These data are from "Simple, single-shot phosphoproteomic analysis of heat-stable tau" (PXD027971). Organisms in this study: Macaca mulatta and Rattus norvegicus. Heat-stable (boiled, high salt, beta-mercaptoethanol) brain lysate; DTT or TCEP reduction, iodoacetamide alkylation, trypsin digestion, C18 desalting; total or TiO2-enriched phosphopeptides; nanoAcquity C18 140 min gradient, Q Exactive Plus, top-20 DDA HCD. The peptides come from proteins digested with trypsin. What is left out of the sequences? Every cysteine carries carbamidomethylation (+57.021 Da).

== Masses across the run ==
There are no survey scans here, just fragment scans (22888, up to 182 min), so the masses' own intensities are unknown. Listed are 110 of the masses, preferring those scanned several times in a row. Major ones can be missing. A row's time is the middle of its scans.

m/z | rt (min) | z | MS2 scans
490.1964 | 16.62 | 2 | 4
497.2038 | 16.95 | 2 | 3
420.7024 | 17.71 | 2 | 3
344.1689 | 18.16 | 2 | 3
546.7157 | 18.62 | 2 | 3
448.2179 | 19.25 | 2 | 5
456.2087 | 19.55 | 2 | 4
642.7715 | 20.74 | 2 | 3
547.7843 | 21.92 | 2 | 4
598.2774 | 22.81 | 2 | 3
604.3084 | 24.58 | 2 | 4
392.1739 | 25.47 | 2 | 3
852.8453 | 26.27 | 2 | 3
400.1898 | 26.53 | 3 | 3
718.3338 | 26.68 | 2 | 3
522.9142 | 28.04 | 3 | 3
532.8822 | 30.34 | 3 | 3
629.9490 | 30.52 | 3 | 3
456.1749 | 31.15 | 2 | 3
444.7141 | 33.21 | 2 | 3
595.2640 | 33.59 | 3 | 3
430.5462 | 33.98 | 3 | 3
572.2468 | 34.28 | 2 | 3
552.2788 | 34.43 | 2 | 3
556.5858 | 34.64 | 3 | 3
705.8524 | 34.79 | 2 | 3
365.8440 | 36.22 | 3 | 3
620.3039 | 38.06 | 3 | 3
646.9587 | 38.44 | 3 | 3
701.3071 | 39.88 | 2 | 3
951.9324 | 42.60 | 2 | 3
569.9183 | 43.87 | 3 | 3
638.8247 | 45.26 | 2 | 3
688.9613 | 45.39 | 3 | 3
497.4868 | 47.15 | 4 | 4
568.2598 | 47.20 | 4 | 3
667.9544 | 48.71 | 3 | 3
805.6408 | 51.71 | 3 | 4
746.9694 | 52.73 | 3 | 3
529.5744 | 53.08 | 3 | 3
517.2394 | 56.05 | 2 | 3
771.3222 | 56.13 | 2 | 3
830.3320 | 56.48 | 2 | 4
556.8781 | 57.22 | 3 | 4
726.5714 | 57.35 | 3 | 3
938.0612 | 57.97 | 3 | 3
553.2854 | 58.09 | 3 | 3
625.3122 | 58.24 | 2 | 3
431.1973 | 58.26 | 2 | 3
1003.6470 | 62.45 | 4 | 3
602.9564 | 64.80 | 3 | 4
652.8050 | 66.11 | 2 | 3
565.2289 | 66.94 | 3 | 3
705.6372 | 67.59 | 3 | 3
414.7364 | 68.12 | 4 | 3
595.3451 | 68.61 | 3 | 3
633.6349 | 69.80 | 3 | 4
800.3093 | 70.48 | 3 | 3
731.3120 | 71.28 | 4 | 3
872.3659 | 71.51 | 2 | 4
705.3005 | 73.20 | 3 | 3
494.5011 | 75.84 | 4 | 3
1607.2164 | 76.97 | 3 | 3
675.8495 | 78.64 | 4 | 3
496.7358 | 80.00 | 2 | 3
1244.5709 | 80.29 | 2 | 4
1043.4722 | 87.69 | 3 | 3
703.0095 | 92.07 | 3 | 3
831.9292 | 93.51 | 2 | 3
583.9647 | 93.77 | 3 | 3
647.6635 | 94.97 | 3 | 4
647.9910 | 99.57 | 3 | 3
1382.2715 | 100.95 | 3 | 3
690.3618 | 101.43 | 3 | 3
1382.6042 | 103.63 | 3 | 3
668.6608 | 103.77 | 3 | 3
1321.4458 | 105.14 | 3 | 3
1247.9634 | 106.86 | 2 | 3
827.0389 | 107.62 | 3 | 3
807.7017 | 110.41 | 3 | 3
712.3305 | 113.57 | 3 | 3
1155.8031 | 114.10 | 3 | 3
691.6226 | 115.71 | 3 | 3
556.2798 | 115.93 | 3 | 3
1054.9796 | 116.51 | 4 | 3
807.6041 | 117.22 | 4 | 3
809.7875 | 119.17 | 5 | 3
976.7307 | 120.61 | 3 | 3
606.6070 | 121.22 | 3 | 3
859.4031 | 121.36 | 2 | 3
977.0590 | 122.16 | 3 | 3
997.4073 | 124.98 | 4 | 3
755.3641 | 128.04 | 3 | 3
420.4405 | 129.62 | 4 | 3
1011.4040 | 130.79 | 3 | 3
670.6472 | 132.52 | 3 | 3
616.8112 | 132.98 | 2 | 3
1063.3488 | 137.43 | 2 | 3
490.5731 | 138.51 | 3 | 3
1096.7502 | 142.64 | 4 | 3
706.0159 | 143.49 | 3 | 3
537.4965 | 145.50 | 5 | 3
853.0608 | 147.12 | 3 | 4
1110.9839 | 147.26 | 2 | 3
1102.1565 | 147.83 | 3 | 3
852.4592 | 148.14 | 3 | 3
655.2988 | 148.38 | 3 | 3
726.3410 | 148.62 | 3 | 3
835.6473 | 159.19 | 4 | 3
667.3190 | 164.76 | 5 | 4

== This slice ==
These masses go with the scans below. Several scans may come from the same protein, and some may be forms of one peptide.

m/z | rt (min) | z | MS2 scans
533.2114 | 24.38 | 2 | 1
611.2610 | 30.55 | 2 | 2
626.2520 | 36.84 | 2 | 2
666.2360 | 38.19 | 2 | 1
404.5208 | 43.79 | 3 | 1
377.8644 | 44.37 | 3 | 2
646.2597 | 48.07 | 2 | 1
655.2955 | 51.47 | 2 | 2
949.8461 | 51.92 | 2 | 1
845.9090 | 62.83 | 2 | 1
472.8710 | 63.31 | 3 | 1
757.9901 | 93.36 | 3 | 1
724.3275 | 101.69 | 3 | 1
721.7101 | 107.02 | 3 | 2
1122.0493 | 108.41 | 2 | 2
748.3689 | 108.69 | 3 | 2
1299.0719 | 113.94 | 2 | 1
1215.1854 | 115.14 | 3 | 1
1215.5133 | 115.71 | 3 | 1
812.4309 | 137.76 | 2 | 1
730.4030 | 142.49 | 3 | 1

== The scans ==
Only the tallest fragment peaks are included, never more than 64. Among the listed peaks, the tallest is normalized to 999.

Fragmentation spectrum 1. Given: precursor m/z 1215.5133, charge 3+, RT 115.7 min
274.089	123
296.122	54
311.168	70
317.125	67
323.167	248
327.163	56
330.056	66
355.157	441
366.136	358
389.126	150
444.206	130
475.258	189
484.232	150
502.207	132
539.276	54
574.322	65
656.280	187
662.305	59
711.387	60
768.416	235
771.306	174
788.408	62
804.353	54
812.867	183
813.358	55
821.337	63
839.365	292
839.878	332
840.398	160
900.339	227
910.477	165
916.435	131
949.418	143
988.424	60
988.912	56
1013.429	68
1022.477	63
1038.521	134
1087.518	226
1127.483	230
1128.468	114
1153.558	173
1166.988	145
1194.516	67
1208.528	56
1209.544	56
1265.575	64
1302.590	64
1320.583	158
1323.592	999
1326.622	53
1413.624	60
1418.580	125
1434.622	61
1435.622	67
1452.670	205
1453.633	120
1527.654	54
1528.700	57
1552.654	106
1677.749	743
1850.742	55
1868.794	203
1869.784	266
Interpretation: YVSS[+79.9663]DGTEKEEITMQGMPQEPVNIEDGDSYSK via the M+1 peak (0.40); YVS[+79.9663]SDGTEKEEITMQGMPQEPVNIEDGDSYSK via the M+1 peak (0.35); YVSSDGT[+79.9663]EKEEITMQGMPQEPVNIEDGDSYSK via the M+1 peak (0.15)
Positional isomers that this scan does not fully resolve.
Source protein: Ankyrin 2 (Ank2, F1M9N9, Rattus norvegicus)
Peak assignments (best match): 1323.592 (y12), 1677.749 (y15), 355.157 (int PQE), 839.365 (y15²⁺), 1869.784 (b17-H3PO4 M+1), 1127.483 (y10), 900.339 (y8), 1452.670 (y13), 1868.794 (b17-H3PO4), 656.280 (y6), 771.306 (y7), 1320.583 (b12-H3PO4), 484.232 (y4), 949.418 (b9-H3PO4), 1418.580 (b12), 1552.654 (b14-H3PO4), 311.168 (int PVN), 1013.429 (y9), 317.125 (int MQG), 1435.622 (y13-NH3), 821.337 (b8-H3PO4), 1434.622 (y13-H2O), 988.424 (y18-H2O²⁺), 662.305 (y12²⁺), 1209.544 (y11-NH3), 1208.528 (y11-H2O), 988.912 (y18-NH3²⁺)

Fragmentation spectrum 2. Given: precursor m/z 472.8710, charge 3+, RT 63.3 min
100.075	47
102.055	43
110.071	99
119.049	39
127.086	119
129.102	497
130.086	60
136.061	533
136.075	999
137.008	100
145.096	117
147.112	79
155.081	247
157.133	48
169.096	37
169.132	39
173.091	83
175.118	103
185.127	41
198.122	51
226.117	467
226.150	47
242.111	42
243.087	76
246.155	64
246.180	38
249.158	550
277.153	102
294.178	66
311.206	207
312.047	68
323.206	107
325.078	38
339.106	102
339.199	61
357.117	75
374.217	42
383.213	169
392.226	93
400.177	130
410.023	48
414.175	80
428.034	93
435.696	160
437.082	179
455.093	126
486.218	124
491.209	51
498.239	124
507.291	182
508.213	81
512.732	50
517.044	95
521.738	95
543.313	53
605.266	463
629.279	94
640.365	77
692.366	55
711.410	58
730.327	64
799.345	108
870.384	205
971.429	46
Interpretation: YLATAS[+79.9663]TMDHAR (0.98)
Source protein: Myelin basic protein (Mbp, P02688, Rattus norvegicus)
Peak assignments: 136.075 (immonium Y), 249.158 (a2), 870.384 (y8-H3PO4), 383.213 (y3), 435.696 (y8-H3PO4²⁺), 400.177 (y7-H3PO4²⁺), 486.218 (y9-H3PO4²⁺), 498.239 (y4), 799.345 (y7-H3PO4), 175.118 (y1), 277.153 (b2), 110.071 (immonium H), 521.738 (y10-H3PO4²⁺), 629.279 (y5), 730.327 (y6), 246.155 (y2), 971.429 (y9-H3PO4)

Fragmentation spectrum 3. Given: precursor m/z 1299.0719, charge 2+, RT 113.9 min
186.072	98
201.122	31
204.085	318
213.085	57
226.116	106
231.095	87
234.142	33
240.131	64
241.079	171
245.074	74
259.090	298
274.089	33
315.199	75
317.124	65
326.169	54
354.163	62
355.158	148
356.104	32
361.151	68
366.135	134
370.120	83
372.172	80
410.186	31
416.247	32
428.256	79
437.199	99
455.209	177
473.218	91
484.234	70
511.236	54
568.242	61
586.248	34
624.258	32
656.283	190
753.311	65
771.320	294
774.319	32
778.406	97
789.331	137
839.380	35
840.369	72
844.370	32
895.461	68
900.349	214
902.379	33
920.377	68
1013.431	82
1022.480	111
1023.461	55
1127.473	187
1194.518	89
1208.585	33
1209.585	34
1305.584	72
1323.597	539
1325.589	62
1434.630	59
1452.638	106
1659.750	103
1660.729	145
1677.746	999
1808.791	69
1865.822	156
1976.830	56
Interpretation: EEITMQGMPQEPVNIEDGDSYSK (0.99)
Source protein: Ankyrin 2 (Ank2, F1M9N9, Rattus norvegicus)
Peak assignments: 1677.746 (y15), 1323.597 (y12), 259.090 (b2), 771.320 (y7), 900.349 (y8), 656.283 (y6), 1127.473 (y10), 455.209 (b4-H2O), 241.079 (b2-H2O), 1865.822 (y17), 355.158 (int PQE), 1660.729 (y15-NH3), 789.331 (b7), 226.116 (int PQ), 1452.638 (y13), 1659.750 (y15-H2O), 473.218 (b4), 231.095 (a2), 1013.431 (y9), 372.172 (b3), 245.074 (int ED), 1305.584 (y12-H2O), 484.234 (y4), 1808.791 (y16), 920.377 (b8), 361.151 (int TMQ), 317.124 (int MQG), 354.163 (b3-H2O), 1434.630 (y13-H2O), 1976.830 (y18-NH3), 326.169 (int EPV), 839.380 (y15²⁺), 586.248 (b5-H2O), 234.142 (y2), 902.379 (b8-H2O)

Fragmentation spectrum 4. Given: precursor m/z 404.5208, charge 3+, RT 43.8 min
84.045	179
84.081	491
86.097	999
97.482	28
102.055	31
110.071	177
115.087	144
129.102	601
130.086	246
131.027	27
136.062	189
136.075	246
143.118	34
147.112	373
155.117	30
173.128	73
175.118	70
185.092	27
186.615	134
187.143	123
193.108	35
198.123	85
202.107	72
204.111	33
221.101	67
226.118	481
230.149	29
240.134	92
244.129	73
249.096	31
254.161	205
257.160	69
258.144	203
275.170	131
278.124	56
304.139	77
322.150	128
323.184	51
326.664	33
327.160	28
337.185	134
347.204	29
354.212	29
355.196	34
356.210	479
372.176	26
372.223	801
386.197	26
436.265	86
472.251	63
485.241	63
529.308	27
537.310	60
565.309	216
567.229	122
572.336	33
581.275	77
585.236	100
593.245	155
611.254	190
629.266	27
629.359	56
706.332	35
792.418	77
Interpretation: TT[+79.9663]HYGSLPQK (0.80); T[+79.9663]THYGSLPQK (0.20)
Positional isomers that this scan does not fully resolve.
Source protein: Myelin basic protein (Mbp, P02688, Rattus norvegicus)
Peak assignments (best match): 86.097 (immonium L/I), 372.223 (y3), 129.102 (y1-H2O), 84.081 (immonium K-NH3), 226.118 (int PQ), 147.112 (y1), 130.086 (y1-NH3), 136.075 (immonium Y), 258.144 (y2-NH3), 84.045 (immonium Q-NH3), 110.071 (immonium H), 186.615 (y3²⁺), 275.170 (y2), 322.150 (b3-H3PO4), 198.123 (int PQ-CO), 792.418 (y7), 257.160 (y2-H2O), 629.359 (y6), 355.196 (y3-NH3), 572.336 (y5), 354.212 (y3-H2O), 629.266 (b6-H3PO4), 185.092 (b2-H3PO4)

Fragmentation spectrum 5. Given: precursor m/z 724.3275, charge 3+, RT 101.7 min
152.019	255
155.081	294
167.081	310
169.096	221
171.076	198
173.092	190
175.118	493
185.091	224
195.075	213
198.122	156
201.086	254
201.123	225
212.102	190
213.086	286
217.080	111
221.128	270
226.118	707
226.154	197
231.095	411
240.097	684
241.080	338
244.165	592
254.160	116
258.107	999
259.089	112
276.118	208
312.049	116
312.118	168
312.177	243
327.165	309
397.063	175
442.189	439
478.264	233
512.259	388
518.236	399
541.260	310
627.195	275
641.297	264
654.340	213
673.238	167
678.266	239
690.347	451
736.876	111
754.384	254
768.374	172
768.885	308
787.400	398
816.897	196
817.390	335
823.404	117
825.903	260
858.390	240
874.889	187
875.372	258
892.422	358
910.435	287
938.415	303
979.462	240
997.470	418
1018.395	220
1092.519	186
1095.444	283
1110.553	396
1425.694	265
Interpretation: SSTFPQTDVLSSS[+79.9663]LEAEHR (0.85); SSTFPQTDVLSS[+79.9663]SLEAEHR (0.10)
Positional isomers that this scan does not fully resolve.
Source protein: Vasculin (GPBP1, F7FZ98, Macaca mulatta)
Peak assignments (best match): 258.107 (b3-H2O), 175.118 (y1), 442.189 (int PQTD), 997.470 (y9-H3PO4), 1110.553 (y10-H3PO4), 512.259 (y4), 541.260 (int PQTDV), 327.165 (int PQT), 910.435 (y8-H3PO4), 1095.444 (y9), 1425.694 (y13-H3PO4), 641.297 (y5), 825.903 (y15-H3PO4²⁺), 754.384 (y6), 312.177 (y2), 654.340 (int PQTDVL), 276.118 (b3), 874.889 (y15²⁺), 823.404 (y7-H3PO4)

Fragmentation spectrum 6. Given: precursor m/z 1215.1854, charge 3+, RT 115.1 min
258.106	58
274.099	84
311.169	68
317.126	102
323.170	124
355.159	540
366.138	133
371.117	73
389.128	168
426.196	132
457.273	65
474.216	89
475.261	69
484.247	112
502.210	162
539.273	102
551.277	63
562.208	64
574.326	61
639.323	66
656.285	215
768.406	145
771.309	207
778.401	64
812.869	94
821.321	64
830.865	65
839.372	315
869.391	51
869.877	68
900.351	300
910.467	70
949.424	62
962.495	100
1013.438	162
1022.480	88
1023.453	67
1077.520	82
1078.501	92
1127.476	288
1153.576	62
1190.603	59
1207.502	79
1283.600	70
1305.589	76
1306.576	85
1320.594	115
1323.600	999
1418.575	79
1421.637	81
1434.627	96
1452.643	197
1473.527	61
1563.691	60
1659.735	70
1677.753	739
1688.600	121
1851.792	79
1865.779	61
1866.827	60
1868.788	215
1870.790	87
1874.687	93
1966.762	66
Interpretation: YVSS[+79.9663]DGTEKEEITMQGMPQEPVNIEDGDSYSK (0.40); YVS[+79.9663]SDGTEKEEITMQGMPQEPVNIEDGDSYSK (0.35); YVSSDGT[+79.9663]EKEEITMQGMPQEPVNIEDGDSYSK (0.15)
Positional isomers that this scan does not fully resolve.
Source protein: Ankyrin 2 (Ank2, F1M9N9, Rattus norvegicus)
Peak assignments (best match): 1323.600 (y12), 1677.753 (y15), 355.159 (int PQE), 839.372 (y15²⁺), 900.351 (y8), 1127.476 (y10), 1868.788 (b17-H3PO4), 656.285 (y6), 771.309 (y7), 1452.643 (y13), 1013.438 (y9), 1320.594 (b12-H3PO4), 317.126 (int MQG), 1434.627 (y13-H2O), 1306.576 (y12-NH3), 1421.637 (b13-H3PO4), 1207.502 (b11-H3PO4), 1418.575 (b12), 1305.589 (y12-H2O), 1659.735 (y15-H2O), 311.169 (int PVN), 1966.762 (b17), 830.865 (y15-NH3²⁺), 821.321 (b8-H3PO4), 551.277 (int PQEPV), 949.424 (b9-H3PO4), 1563.691 (y14-NH3), 258.106 (int QE), 869.391 (b16-H3PO4²⁺)

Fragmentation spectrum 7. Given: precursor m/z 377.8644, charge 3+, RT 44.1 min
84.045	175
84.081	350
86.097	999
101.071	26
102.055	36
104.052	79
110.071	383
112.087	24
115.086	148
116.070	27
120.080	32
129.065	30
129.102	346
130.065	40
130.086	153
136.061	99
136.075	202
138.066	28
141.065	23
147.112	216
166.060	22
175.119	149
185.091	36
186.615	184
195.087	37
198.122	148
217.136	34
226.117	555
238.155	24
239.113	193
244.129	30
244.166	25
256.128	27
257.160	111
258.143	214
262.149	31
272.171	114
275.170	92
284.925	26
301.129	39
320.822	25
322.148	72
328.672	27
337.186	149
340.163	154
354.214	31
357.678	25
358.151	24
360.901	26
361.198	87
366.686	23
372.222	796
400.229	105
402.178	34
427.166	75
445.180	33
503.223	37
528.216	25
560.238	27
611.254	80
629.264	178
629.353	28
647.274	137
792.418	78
Interpretation: TTHYGSLPQK (0.99)
Source protein: Myelin basic protein (Mbp, P02688, Rattus norvegicus)
Peak assignments: 86.097 (immonium L/I), 372.222 (y3), 226.117 (int PQ), 110.071 (immonium H), 84.081 (immonium K-NH3), 129.102 (y1-H2O), 147.112 (y1), 258.143 (y2-NH3), 136.075 (immonium Y), 239.113 (int TH), 186.615 (y3²⁺), 629.264 (b6-H2O), 84.045 (immonium Q-NH3), 340.163 (b3), 130.086 (y1-NH3), 198.122 (int PQ-CO), 647.274 (b6), 257.160 (y2-H2O), 275.170 (y2), 792.418 (y7), 322.148 (b3-H2O), 301.129 (int HY), 503.223 (b4), 185.091 (b2-H2O), 402.178 (int THY), 445.180 (int HYGS), 354.214 (y3-H2O), 629.353 (y6), 560.238 (b5), 101.071 (immonium Q), 358.151 (int HYG)

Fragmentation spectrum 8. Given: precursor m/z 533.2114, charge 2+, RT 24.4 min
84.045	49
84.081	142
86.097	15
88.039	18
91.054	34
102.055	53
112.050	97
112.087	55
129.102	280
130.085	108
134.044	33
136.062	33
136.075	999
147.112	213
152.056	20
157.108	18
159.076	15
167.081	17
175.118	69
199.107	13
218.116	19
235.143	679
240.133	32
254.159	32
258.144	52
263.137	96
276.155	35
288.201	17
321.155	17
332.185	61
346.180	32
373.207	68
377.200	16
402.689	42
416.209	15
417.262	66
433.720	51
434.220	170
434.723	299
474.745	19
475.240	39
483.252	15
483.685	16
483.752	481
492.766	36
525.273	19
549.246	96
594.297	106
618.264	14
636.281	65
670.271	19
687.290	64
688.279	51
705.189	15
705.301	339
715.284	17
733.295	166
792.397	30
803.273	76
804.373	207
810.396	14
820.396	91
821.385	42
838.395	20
Interpretation: YVS[+79.9663]SDGTEK (0.98)
Source protein: Ankyrin 2 (Ank2, F1M9N9, Rattus norvegicus)
Peak assignments: 136.075 (immonium Y), 235.143 (a2), 705.301 (y7-H3PO4), 129.102 (y1-H2O), 147.112 (y1), 804.373 (y8-H3PO4), 434.220 (y4), 84.081 (immonium K-NH3), 130.085 (y1-NH3), 549.246 (y5), 263.137 (b2), 803.273 (y7), 636.281 (y6), 102.055 (immonium E), 258.144 (y2-H2O), 84.045 (immonium E-H2O), 402.689 (y8-H3PO4²⁺), 276.155 (y2), 88.039 (immonium D), 377.200 (y3), 416.209 (y4-H2O), 159.076 (int GT), 618.264 (y6-H2O)

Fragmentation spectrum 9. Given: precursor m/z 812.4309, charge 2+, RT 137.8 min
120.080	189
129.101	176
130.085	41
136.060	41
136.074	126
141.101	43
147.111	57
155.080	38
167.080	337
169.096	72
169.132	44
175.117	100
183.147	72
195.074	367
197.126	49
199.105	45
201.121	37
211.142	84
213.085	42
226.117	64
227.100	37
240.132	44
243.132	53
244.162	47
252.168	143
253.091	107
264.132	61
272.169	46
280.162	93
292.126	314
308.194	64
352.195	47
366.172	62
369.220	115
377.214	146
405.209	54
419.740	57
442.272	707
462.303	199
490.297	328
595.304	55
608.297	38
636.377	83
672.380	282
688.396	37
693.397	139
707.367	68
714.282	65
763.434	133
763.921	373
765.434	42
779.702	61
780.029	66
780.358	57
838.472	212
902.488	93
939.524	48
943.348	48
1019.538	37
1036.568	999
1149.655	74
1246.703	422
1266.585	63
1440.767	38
Interpretation: LS[+79.9663]PPLPTPLADPIGR (0.99)
Source protein: Dysbindin domain-containing protein 1 (Dbndd1, A0ABK0LKK2, Rattus norvegicus)
Peak assignments: 1036.568 (y10), 442.272 (y4), 1246.703 (y12), 490.297 (b5-H3PO4), 672.380 (y13²⁺), 838.472 (y8), 377.214 (b4-H3PO4), 763.434 (precursor-H3PO4²⁺), 253.091 (a2), 175.117 (y1), 280.162 (b3-H3PO4), 211.142 (int PL), 1149.655 (y11), 183.147 (int PL-CO), 308.194 (int PPL), 419.740 (y8²⁺), 595.304 (int PTPLAD), 939.524 (y9), 199.105 (int PT), 213.085 (int DP), 1019.538 (y10-NH3), 688.396 (b7-H3PO4)

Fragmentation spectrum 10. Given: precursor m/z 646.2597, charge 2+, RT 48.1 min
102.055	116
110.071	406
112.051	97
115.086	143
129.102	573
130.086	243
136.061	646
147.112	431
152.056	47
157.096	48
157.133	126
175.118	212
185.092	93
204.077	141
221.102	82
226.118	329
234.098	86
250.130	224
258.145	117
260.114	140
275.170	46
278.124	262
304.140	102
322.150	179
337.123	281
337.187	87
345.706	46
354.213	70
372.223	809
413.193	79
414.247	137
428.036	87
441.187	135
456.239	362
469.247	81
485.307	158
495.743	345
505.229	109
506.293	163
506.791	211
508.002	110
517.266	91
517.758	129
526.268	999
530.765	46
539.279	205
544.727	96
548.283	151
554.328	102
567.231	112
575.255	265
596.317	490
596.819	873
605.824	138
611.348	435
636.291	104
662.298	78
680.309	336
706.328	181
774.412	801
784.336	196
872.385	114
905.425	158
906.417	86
Relative to scan 7, the neutral mass is about 159.93 Da heavier. Shared peaks include that scan's y1, y2 and y3.
Interpretation: T[+79.9663]THYGS[+79.9663]LPQK (0.50); TT[+79.9663]HYGS[+79.9663]LPQK (0.50)
Positional isomers that this scan does not fully resolve.
Source protein: Myelin basic protein (Mbp, P02688, Rattus norvegicus)
Peak assignments (best match): 372.223 (y3), 774.412 (y7-H3PO4), 129.102 (y1-H2O), 611.348 (y6-H3PO4), 147.112 (y1), 110.071 (immonium H), 456.239 (y8-H3PO4²⁺), 130.086 (y1-NH3), 322.150 (b3-H3PO4), 485.307 (y4), 258.145 (y2-NH3), 872.385 (y7), 505.229 (y8²⁺), 554.328 (y5-H3PO4), 185.092 (b2-H3PO4), 354.213 (y3-H2O), 275.170 (y2)

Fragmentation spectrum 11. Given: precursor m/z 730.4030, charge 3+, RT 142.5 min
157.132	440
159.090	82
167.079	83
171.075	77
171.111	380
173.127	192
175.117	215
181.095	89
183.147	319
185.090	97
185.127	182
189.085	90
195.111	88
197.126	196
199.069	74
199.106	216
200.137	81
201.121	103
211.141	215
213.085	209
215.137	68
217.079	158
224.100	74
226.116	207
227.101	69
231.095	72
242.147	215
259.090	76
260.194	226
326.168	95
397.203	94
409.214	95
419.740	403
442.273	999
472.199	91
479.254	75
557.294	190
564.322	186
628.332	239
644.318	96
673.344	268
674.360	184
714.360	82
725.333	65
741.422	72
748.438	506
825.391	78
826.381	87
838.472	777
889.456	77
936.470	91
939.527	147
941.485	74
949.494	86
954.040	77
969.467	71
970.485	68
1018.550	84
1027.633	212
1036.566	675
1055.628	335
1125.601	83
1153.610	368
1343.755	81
Relative to scan 9, the neutral mass is about 565.34 Da heavier. Recurring here: scan 9's y1, y4, y8, y8²⁺, y9 and y10.
Interpretation: AIGAPRLS[+79.9663]PPLPTPLADPIGR (0.99)
Source protein: Dysbindin domain-containing protein 1 (Dbndd1, A0ABK0LKK2, Rattus norvegicus)
Peak assignments: 442.273 (y4), 838.472 (y8), 1036.566 (y10), 748.438 (b8-H3PO4), 157.132 (a2), 419.740 (y8²⁺), 171.111 (int IG), 1153.610 (b11), 1055.628 (b11-H3PO4), 183.147 (int PL-CO), 628.332 (y6), 199.106 (int PT), 211.141 (int PL), 175.117 (y1), 242.147 (b3), 213.085 (int DP), 226.116 (int GAP), 557.294 (y5), 185.127 (b2), 939.527 (y9), 185.090 (int DP-CO), 326.168 (int DPI), 397.203 (int PLAD), 181.095 (int PT-H2O), 195.111 (int PP), 1018.550 (y10-H2O), 1125.601 (a11), 1343.755 (y13), 954.040 (y19-H3PO4²⁺), 741.422 (y7)

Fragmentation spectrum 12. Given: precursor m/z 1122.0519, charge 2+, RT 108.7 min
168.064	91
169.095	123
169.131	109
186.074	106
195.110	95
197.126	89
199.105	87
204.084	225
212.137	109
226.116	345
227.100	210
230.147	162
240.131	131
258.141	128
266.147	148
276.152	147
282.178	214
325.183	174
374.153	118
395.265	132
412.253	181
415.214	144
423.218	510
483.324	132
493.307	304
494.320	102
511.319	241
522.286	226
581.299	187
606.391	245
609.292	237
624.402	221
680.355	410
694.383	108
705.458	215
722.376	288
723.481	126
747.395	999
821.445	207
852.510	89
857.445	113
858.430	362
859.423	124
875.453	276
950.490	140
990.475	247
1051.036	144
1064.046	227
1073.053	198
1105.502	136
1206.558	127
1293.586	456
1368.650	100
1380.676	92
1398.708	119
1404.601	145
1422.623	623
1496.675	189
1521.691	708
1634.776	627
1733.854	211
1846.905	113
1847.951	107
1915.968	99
Interpretation: KTS[+79.9663]LVIVESTDDQPQVFEK (0.90); KT[+79.9663]SLVIVESTDDQPQVFEK (0.05)
Positional isomers that this scan does not fully resolve.
Source protein: Ankyrin 2 (Ank2, F1M9N9, Rattus norvegicus)
Peak assignments (best match): 747.395 (y6), 1521.691 (y13), 1634.776 (y14), 1422.623 (y12), 423.218 (y3), 1293.586 (y11), 858.430 (y7-NH3), 226.116 (int QP), 722.376 (b6), 875.453 (y7), 990.475 (y8), 511.319 (b5-H3PO4), 609.292 (b5), 522.286 (y4), 624.402 (b6-H3PO4), 1733.854 (y15), 821.445 (b7), 1073.053 (precursor-H3PO4²⁺), 1496.675 (b13), 581.299 (a5), 412.253 (b4-H3PO4), 325.183 (int PQV), 230.147 (b2), 276.152 (y2), 1404.601 (y12-H2O), 950.490 (b8), 1105.502 (y9), 258.141 (y2-H2O), 1206.558 (y10), 1398.708 (b13-H3PO4), 1846.905 (y16), 857.445 (y7-H2O), 212.137 (b2-H2O), 694.383 (a6), 852.510 (b8-H3PO4)

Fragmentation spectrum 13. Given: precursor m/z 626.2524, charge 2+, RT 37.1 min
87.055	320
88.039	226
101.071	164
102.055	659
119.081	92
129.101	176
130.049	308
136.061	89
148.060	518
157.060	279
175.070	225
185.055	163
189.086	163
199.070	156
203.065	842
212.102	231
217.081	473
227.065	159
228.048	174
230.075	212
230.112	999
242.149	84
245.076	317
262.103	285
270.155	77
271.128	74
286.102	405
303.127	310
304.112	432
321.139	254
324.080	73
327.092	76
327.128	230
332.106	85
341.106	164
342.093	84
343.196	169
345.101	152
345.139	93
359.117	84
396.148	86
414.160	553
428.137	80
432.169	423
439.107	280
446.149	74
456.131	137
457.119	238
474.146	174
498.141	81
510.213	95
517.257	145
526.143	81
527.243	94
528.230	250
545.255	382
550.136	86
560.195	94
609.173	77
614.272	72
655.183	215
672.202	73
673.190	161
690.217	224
Interpretation: SDTQLSEDNNE (0.99)
Source protein: Ankyrin 2 (Ank2, F1M9N9, Rattus norvegicus)
Peak assignments: 230.112 (int TQ), 203.065 (b2), 102.055 (immonium E), 414.160 (b4-H2O), 148.060 (y1), 217.081 (int DT), 304.112 (b3), 432.169 (b4), 286.102 (b3-H2O), 545.255 (b5), 87.055 (immonium N), 245.076 (y2-NH3), 130.049 (y1-H2O), 262.103 (y2), 528.230 (b5-NH3), 212.102 (int TQ-H2O), 327.128 (int DTQ-H2O), 88.039 (immonium D), 175.070 (a2), 690.217 (y6-NH3), 230.075 (int DN), 474.146 (y4-NH3), 343.196 (int TQL), 101.071 (immonium Q), 185.055 (b2-H2O), 189.086 (int DT-CO), 199.070 (int DT-H2O), 517.257 (a5), 527.243 (b5-H2O), 345.139 (int DTQ), 332.106 (int SED), 359.117 (y3-NH3), 242.149 (int QL), 446.149 (int SEDN), 614.272 (b6-H2O)

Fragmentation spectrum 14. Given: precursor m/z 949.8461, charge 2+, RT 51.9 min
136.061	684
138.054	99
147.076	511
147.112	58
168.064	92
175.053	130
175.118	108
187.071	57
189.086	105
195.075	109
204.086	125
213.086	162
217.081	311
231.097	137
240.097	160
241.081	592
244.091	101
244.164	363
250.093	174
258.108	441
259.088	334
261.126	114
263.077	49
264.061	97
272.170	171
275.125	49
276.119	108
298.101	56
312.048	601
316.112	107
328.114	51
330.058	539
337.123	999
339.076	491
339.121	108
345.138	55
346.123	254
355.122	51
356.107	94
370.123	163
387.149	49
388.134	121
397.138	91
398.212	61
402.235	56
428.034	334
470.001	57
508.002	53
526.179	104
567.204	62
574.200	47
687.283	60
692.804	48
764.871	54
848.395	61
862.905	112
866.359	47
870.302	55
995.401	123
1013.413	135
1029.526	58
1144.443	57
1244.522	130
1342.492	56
Interpretation: SEEIS[+79.9663]ES[+79.9663]ESEETSAPK (0.75); SEEIS[+79.9663]ESES[+79.9663]EETSAPK (0.05); SEEIS[+79.9663]ESESEET[+79.9663]SAPK (0.05)
Positional isomers that this scan does not fully resolve.
Source protein: Atrophin 1 (Atn1, A0ABK0M558, Rattus norvegicus)
Peak assignments (best match): 244.164 (y2), 217.081 (b2), 346.123 (b3), 189.086 (a2), 848.395 (y8), 147.112 (y1), 1144.443 (y10), 1342.492 (y12-H3PO4), 402.235 (y4), 328.114 (b3-H2O)

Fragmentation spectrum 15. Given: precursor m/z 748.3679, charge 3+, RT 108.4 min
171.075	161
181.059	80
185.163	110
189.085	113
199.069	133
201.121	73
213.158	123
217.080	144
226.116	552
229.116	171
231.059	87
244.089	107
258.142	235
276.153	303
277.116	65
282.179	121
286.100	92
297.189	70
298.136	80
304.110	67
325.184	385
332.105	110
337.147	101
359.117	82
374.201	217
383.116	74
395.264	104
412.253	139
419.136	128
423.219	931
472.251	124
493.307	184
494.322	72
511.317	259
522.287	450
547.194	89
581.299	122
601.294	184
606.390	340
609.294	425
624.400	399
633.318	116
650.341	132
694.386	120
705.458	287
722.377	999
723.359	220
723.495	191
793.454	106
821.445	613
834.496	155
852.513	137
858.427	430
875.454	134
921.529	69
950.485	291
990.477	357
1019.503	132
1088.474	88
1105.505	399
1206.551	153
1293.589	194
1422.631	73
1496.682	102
The same neutral mass as scan 12, in a different charge state and at about the same time. Shared peaks include scan 12's y3, y4, y7, y8, y9, y10, y11 and y12.
Interpretation: KTS[+79.9663]LVIVESTDDQPQVFEK (0.55); KT[+79.9663]SLVIVESTDDQPQVFEK (0.40)
Positional isomers that this scan does not fully resolve.
Source protein: Ankyrin 2 (Ank2, F1M9N9, Rattus norvegicus)
Peak assignments (best match): 722.377 (b6), 423.219 (y3), 821.445 (b7), 226.116 (int QP), 522.287 (y4), 858.427 (y7-NH3), 609.294 (b5), 1105.505 (y9), 624.400 (b6-H3PO4), 325.184 (int PQV), 990.477 (y8), 276.153 (y2), 950.485 (b8), 511.317 (b5-H3PO4), 258.142 (y2-H2O), 374.201 (y6²⁺), 1293.589 (y11), 601.294 (int PQVFE), 229.116 (int VE), 171.075 (int ST-H2O), 1206.551 (y10), 217.080 (int ES), 412.253 (b4-H3PO4), 852.513 (b8-H3PO4), 875.454 (y7), 199.069 (int ES-H2O), 650.341 (y5), 1019.503 (b9-H2O), 419.136 (int STDD), 472.251 (int PQVF), 213.158 (int LV), 581.299 (a5), 694.386 (a6), 633.318 (y5-NH3), 189.085 (int ST), 185.163 (int LV-CO), 332.105 (int TDD), 244.089 (int DQ), 793.454 (a7), 1496.682 (b13), 286.100 (int STD-H2O), 1088.474 (y9-NH3), 231.059 (int DD), 359.117 (int DDQ), 201.121 (int VE-CO), 1422.631 (y12), 304.110 (int STD), 277.116 (int FE)

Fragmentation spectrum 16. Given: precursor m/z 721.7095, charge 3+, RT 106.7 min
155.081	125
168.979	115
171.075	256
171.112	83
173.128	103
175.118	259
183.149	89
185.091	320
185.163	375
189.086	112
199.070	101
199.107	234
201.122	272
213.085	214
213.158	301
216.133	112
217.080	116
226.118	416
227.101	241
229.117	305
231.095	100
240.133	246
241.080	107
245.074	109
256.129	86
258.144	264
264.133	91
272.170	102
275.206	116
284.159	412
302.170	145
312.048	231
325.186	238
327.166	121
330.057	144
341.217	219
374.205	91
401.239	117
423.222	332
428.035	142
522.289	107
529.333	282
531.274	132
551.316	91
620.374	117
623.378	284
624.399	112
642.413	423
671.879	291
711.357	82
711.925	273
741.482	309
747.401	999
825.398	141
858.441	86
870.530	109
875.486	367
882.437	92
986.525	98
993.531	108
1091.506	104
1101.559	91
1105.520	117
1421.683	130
Relative to scan 12, this peptide measures about 79.98 Da lighter. The peaks in common include that scan's y3, y4, y6 and y9.
Interpretation: KTSLVIVESTDDQPQVFEK (0.90)
Source protein: Ankyrin 2 (Ank2, F1M9N9, Rattus norvegicus)
Peak assignments: 747.401 (y6), 642.413 (b6), 284.159 (int TSL-H2O), 423.222 (y3), 741.482 (b7), 529.333 (b5), 258.144 (y2-H2O), 325.186 (int PQV), 302.170 (int TSL), 401.239 (int TSLV), 1105.520 (y9), 624.399 (b6-H2O), 870.530 (b8), 522.289 (y4), 374.205 (y6²⁺), 858.441 (y7-NH3)

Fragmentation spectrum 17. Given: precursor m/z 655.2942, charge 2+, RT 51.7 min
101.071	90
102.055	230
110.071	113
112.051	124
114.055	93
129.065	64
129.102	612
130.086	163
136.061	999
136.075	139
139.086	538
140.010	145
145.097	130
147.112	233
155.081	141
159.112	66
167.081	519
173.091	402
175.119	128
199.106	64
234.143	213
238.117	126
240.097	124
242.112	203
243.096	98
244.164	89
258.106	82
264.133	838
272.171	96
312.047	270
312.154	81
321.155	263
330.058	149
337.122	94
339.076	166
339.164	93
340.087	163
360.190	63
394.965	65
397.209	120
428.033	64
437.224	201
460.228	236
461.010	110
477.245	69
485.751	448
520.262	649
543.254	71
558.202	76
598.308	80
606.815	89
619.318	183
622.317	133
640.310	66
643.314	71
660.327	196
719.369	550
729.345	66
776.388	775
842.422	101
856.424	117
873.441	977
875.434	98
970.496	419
Interpretation: TAS[+79.9663]PPGPPQYSK (0.99)
Source protein: Atrophin 1 (Atn1, A0ABK0M558, Rattus norvegicus)
Peak assignments: 873.441 (y8), 776.388 (y7), 520.262 (y10-H3PO4²⁺), 129.102 (y1-H2O), 719.369 (y6), 485.751 (y9²⁺), 970.496 (y9), 173.091 (b2), 147.112 (y1), 234.143 (y2), 242.112 (b3-H3PO4), 437.224 (y8²⁺), 340.087 (b3), 130.086 (y1-NH3), 155.081 (b2-H2O), 136.075 (immonium Y), 622.317 (y5), 145.097 (a2), 397.209 (y3), 856.424 (y8-NH3), 339.164 (b4-H3PO4), 101.071 (immonium Q), 477.245 (int PGPPQ), 640.310 (int PGPPQY), 360.190 (y6²⁺)

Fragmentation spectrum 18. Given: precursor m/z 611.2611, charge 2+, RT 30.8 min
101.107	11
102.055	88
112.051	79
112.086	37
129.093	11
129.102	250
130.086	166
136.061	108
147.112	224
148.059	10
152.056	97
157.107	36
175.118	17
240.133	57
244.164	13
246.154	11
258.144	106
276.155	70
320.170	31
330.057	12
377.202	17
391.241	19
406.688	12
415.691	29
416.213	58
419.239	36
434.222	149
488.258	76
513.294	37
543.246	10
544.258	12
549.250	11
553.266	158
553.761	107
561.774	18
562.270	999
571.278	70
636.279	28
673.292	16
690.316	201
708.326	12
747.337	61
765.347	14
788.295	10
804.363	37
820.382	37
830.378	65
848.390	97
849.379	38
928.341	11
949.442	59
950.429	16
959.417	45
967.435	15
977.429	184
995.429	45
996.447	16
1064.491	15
Compared with scan 8, this peptide measures about 156.10 Da heavier. Recurring here: that scan's y1, y2, y3, y4, y5 and y6. Moved by the same mass: that scan's b2 to 419.239 (b3 here).
Interpretation: RYVS[+79.9663]SDGTEK (0.98)
Source protein: Ankyrin 2 (Ank2, F1M9N9, Rattus norvegicus)
Peak assignments: 562.270 (precursor-H3PO4²⁺), 129.102 (y1-H2O), 147.112 (y1), 690.316 (b6-H3PO4), 977.429 (b9-H3PO4), 130.086 (y1-NH3), 434.222 (y4), 258.144 (y2-H2O), 848.390 (b8-H3PO4), 102.055 (immonium E), 488.258 (b4-H3PO4), 276.155 (y2), 747.337 (b7-H3PO4), 416.213 (y4-H2O), 112.086 (immonium R-NH3), 419.239 (b3), 320.170 (b2), 636.279 (y6), 391.241 (a3), 377.202 (y3), 967.435 (y9-H3PO4), 101.107 (immonium K), 549.250 (y5), 788.295 (b6)

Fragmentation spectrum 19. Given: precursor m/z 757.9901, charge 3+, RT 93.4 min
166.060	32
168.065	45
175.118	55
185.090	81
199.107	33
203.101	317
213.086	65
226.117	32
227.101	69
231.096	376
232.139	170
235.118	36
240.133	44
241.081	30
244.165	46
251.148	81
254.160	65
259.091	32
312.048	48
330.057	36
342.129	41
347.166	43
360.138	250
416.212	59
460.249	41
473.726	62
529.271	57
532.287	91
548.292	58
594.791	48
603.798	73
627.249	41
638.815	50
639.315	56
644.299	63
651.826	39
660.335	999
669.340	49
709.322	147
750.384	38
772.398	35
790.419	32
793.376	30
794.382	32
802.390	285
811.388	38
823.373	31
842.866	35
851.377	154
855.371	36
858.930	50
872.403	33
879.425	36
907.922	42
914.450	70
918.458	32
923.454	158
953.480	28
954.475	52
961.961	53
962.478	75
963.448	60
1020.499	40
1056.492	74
Interpretation: TEELPRPQS[+79.9663]PSDLDS[+79.9663]LDGR (0.98)
Source protein: Atrophin 1 (Atn1, A0ABK0M558, Rattus norvegicus)
Peak assignments: 231.096 (b2), 203.101 (a2), 360.138 (b3), 232.139 (y2), 851.377 (y15-H3PO4²⁺), 1056.492 (y10-H3PO4), 213.086 (b2-H2O), 644.299 (y6-H3PO4), 529.271 (y5-H3PO4), 175.118 (y1), 347.166 (y3), 907.922 (y16-H3PO4²⁺), 627.249 (y5), 460.249 (y4), 342.129 (b3-H2O), 1020.499 (b9-H3PO4), 872.403 (y8-H3PO4)

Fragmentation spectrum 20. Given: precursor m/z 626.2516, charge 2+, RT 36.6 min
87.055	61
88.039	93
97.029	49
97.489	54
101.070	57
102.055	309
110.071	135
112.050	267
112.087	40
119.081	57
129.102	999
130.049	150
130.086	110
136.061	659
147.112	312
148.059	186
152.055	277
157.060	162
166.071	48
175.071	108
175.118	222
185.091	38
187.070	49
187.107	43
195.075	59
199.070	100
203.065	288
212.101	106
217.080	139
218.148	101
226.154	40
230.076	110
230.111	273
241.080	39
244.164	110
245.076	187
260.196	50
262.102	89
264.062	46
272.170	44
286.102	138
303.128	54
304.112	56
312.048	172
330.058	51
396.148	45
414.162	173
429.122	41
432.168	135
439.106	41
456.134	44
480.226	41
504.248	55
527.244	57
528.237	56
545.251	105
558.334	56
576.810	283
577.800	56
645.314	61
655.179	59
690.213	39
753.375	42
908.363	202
The same precursor as scan 13. Recurring here: that scan's b2, b3, b4, b5, y1 and y2.
Interpretation: SDTQLSEDNNE (0.99)
Source protein: Ankyrin 2 (Ank2, F1M9N9, Rattus norvegicus)
Peak assignments: 102.055 (immonium E), 203.065 (b2), 245.076 (y2-NH3), 148.059 (y1), 414.162 (b4-H2O), 130.049 (y1-H2O), 286.102 (b3-H2O), 432.168 (b4), 175.071 (a2), 545.251 (b5), 88.039 (immonium D), 262.102 (y2), 87.055 (immonium N), 527.244 (b5-H2O), 101.070 (immonium Q), 304.112 (b3), 690.213 (y6-NH3)

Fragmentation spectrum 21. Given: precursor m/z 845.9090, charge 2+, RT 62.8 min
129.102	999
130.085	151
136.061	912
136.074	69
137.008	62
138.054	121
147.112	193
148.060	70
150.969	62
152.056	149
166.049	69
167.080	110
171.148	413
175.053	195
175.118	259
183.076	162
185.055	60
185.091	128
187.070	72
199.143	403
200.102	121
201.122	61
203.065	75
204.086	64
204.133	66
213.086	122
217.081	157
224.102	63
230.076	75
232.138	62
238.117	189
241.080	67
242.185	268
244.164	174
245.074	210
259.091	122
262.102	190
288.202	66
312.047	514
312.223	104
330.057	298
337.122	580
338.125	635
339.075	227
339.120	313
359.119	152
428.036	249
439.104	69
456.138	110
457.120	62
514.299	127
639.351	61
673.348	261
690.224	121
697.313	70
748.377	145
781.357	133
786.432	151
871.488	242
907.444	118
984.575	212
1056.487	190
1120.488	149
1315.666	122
Against scan 13, the neutral mass is about 439.31 Da heavier. Shared peaks include that scan's y1 and y2. Moved by the same mass: that scan's b4 to 871.488 (b8 here), b5 to 984.575 (b9 here).
Interpretation: VVLKSDTQLSEDNNE (0.99)
Source protein: Ankyrin 2 (Ank2, F1M9N9, Rattus norvegicus)
Peak assignments: 171.148 (a2), 199.143 (b2), 871.488 (b8), 984.575 (b9), 245.074 (y2-NH3), 262.102 (y2), 359.119 (y3-NH3), 1315.666 (b12), 690.224 (y6-NH3), 312.223 (b3), 148.060 (y1)

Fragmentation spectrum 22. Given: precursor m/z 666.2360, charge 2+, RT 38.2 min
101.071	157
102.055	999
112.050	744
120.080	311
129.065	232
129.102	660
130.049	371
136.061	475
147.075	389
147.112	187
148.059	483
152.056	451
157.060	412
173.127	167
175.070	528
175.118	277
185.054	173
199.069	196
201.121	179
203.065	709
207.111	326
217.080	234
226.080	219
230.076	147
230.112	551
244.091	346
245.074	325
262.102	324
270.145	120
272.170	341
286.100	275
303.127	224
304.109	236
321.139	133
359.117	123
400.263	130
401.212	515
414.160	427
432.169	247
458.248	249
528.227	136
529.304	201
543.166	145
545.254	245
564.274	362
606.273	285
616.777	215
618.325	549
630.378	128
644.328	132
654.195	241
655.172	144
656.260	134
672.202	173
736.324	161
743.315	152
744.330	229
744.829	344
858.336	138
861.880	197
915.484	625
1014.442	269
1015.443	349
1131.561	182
Relative to scan 13, this peptide measures about 79.97 Da heavier. The peaks in common include that scan's b2, b3, b4, b5, y1 and y2.
Interpretation: SDTQLS[+79.9663]EDNNE (0.99)
Source protein: Ankyrin 2 (Ank2, F1M9N9, Rattus norvegicus)
Peak assignments: 102.055 (immonium E), 203.065 (b2), 175.070 (a2), 148.059 (y1), 414.160 (b4-H2O), 130.049 (y1-H2O), 244.091 (y2-H2O), 245.074 (y2-NH3), 262.102 (y2), 286.100 (b3-H2O), 432.169 (b4), 545.254 (b5), 304.109 (b3), 185.054 (b2-H2O), 101.071 (immonium Q), 743.315 (b7-H3PO4), 858.336 (b8-H3PO4), 528.227 (b5-NH3), 359.117 (y3-NH3)

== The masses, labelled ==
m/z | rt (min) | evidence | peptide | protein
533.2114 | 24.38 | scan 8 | YVS[+79.9663]SDGTEK | Ank2
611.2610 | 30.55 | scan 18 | RYVS[+79.9663]SDGTEK | Ank2
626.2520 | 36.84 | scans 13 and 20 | SDTQLSEDNNE | Ank2
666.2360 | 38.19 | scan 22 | SDTQLS[+79.9663]EDNNE | Ank2
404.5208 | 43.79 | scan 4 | TT[+79.9663]HYGSLPQK (site uncertain) | Mbp
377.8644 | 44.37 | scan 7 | TTHYGSLPQK | Mbp
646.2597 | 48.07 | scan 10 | T[+79.9663]THYGS[+79.9663]LPQK (site uncertain) | Mbp
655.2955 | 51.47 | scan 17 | TAS[+79.9663]PPGPPQYSK | Atn1
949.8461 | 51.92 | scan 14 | SEEIS[+79.9663]ES[+79.9663]ESEETSAPK (site uncertain) | Atn1
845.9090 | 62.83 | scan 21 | VVLKSDTQLSEDNNE | Ank2
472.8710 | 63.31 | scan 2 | YLATAS[+79.9663]TMDHAR | Mbp
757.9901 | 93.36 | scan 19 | TEELPRPQS[+79.9663]PSDLDS[+79.9663]LDGR | Atn1
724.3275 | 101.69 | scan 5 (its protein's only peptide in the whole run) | SSTFPQTDVLSSS[+79.9663]LEAEHR (site uncertain) | GPBP1 (rests on one peptide)
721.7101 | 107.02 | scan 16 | KTSLVIVESTDDQPQVFEK | Ank2
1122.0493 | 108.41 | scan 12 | KTS[+79.9663]LVIVESTDDQPQVFEK (site uncertain) | Ank2
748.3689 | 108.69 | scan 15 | KTS[+79.9663]LVIVESTDDQPQVFEK (site uncertain) | Ank2
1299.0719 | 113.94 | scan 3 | EEITMQGMPQEPVNIEDGDSYSK | Ank2
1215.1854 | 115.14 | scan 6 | YVSS[+79.9663]DGTEKEEITMQGMPQEPVNIEDGDSYSK (site uncertain) | Ank2
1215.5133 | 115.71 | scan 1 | YVSS[+79.9663]DGTEKEEITMQGMPQEPVNIEDGDSYSK via the M+1 peak (site uncertain) | Ank2
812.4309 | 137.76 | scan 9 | LS[+79.9663]PPLPTPLADPIGR | Dbndd1
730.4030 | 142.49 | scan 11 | AIGAPRLS[+79.9663]PPLPTPLADPIGR | Dbndd1

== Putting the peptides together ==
- Scans 1, 3, 6, 8, 12, 13, 15, 16, 18, 20, 21 and 22: 7 peptides of Ankyrin 2 (Ank2, F1M9N9, Rattus norvegicus). These scans cover residues 3814-3832, 3877-3909 and 3914-3928 of its 3928 residues.
- Scans 2, 4, 7 and 10: 2 peptides of Myelin basic protein (Mbp, P02688, Rattus norvegicus). These scans cover residues 15-26 and 91-100 of its 195 residues.
- Scans 9 and 11: 2 peptides of Dysbindin domain-containing protein 1 (Dbndd1, A0ABK0LKK2, Rattus norvegicus). These scans cover residues 43-63 of its 223 residues.
- Scans 14, 17 and 19: 3 peptides of Atrophin 1 (Atn1, A0ABK0M558, Rattus norvegicus). These scans cover residues 73-88, 92-110 and 624-635 of its 1267 residues.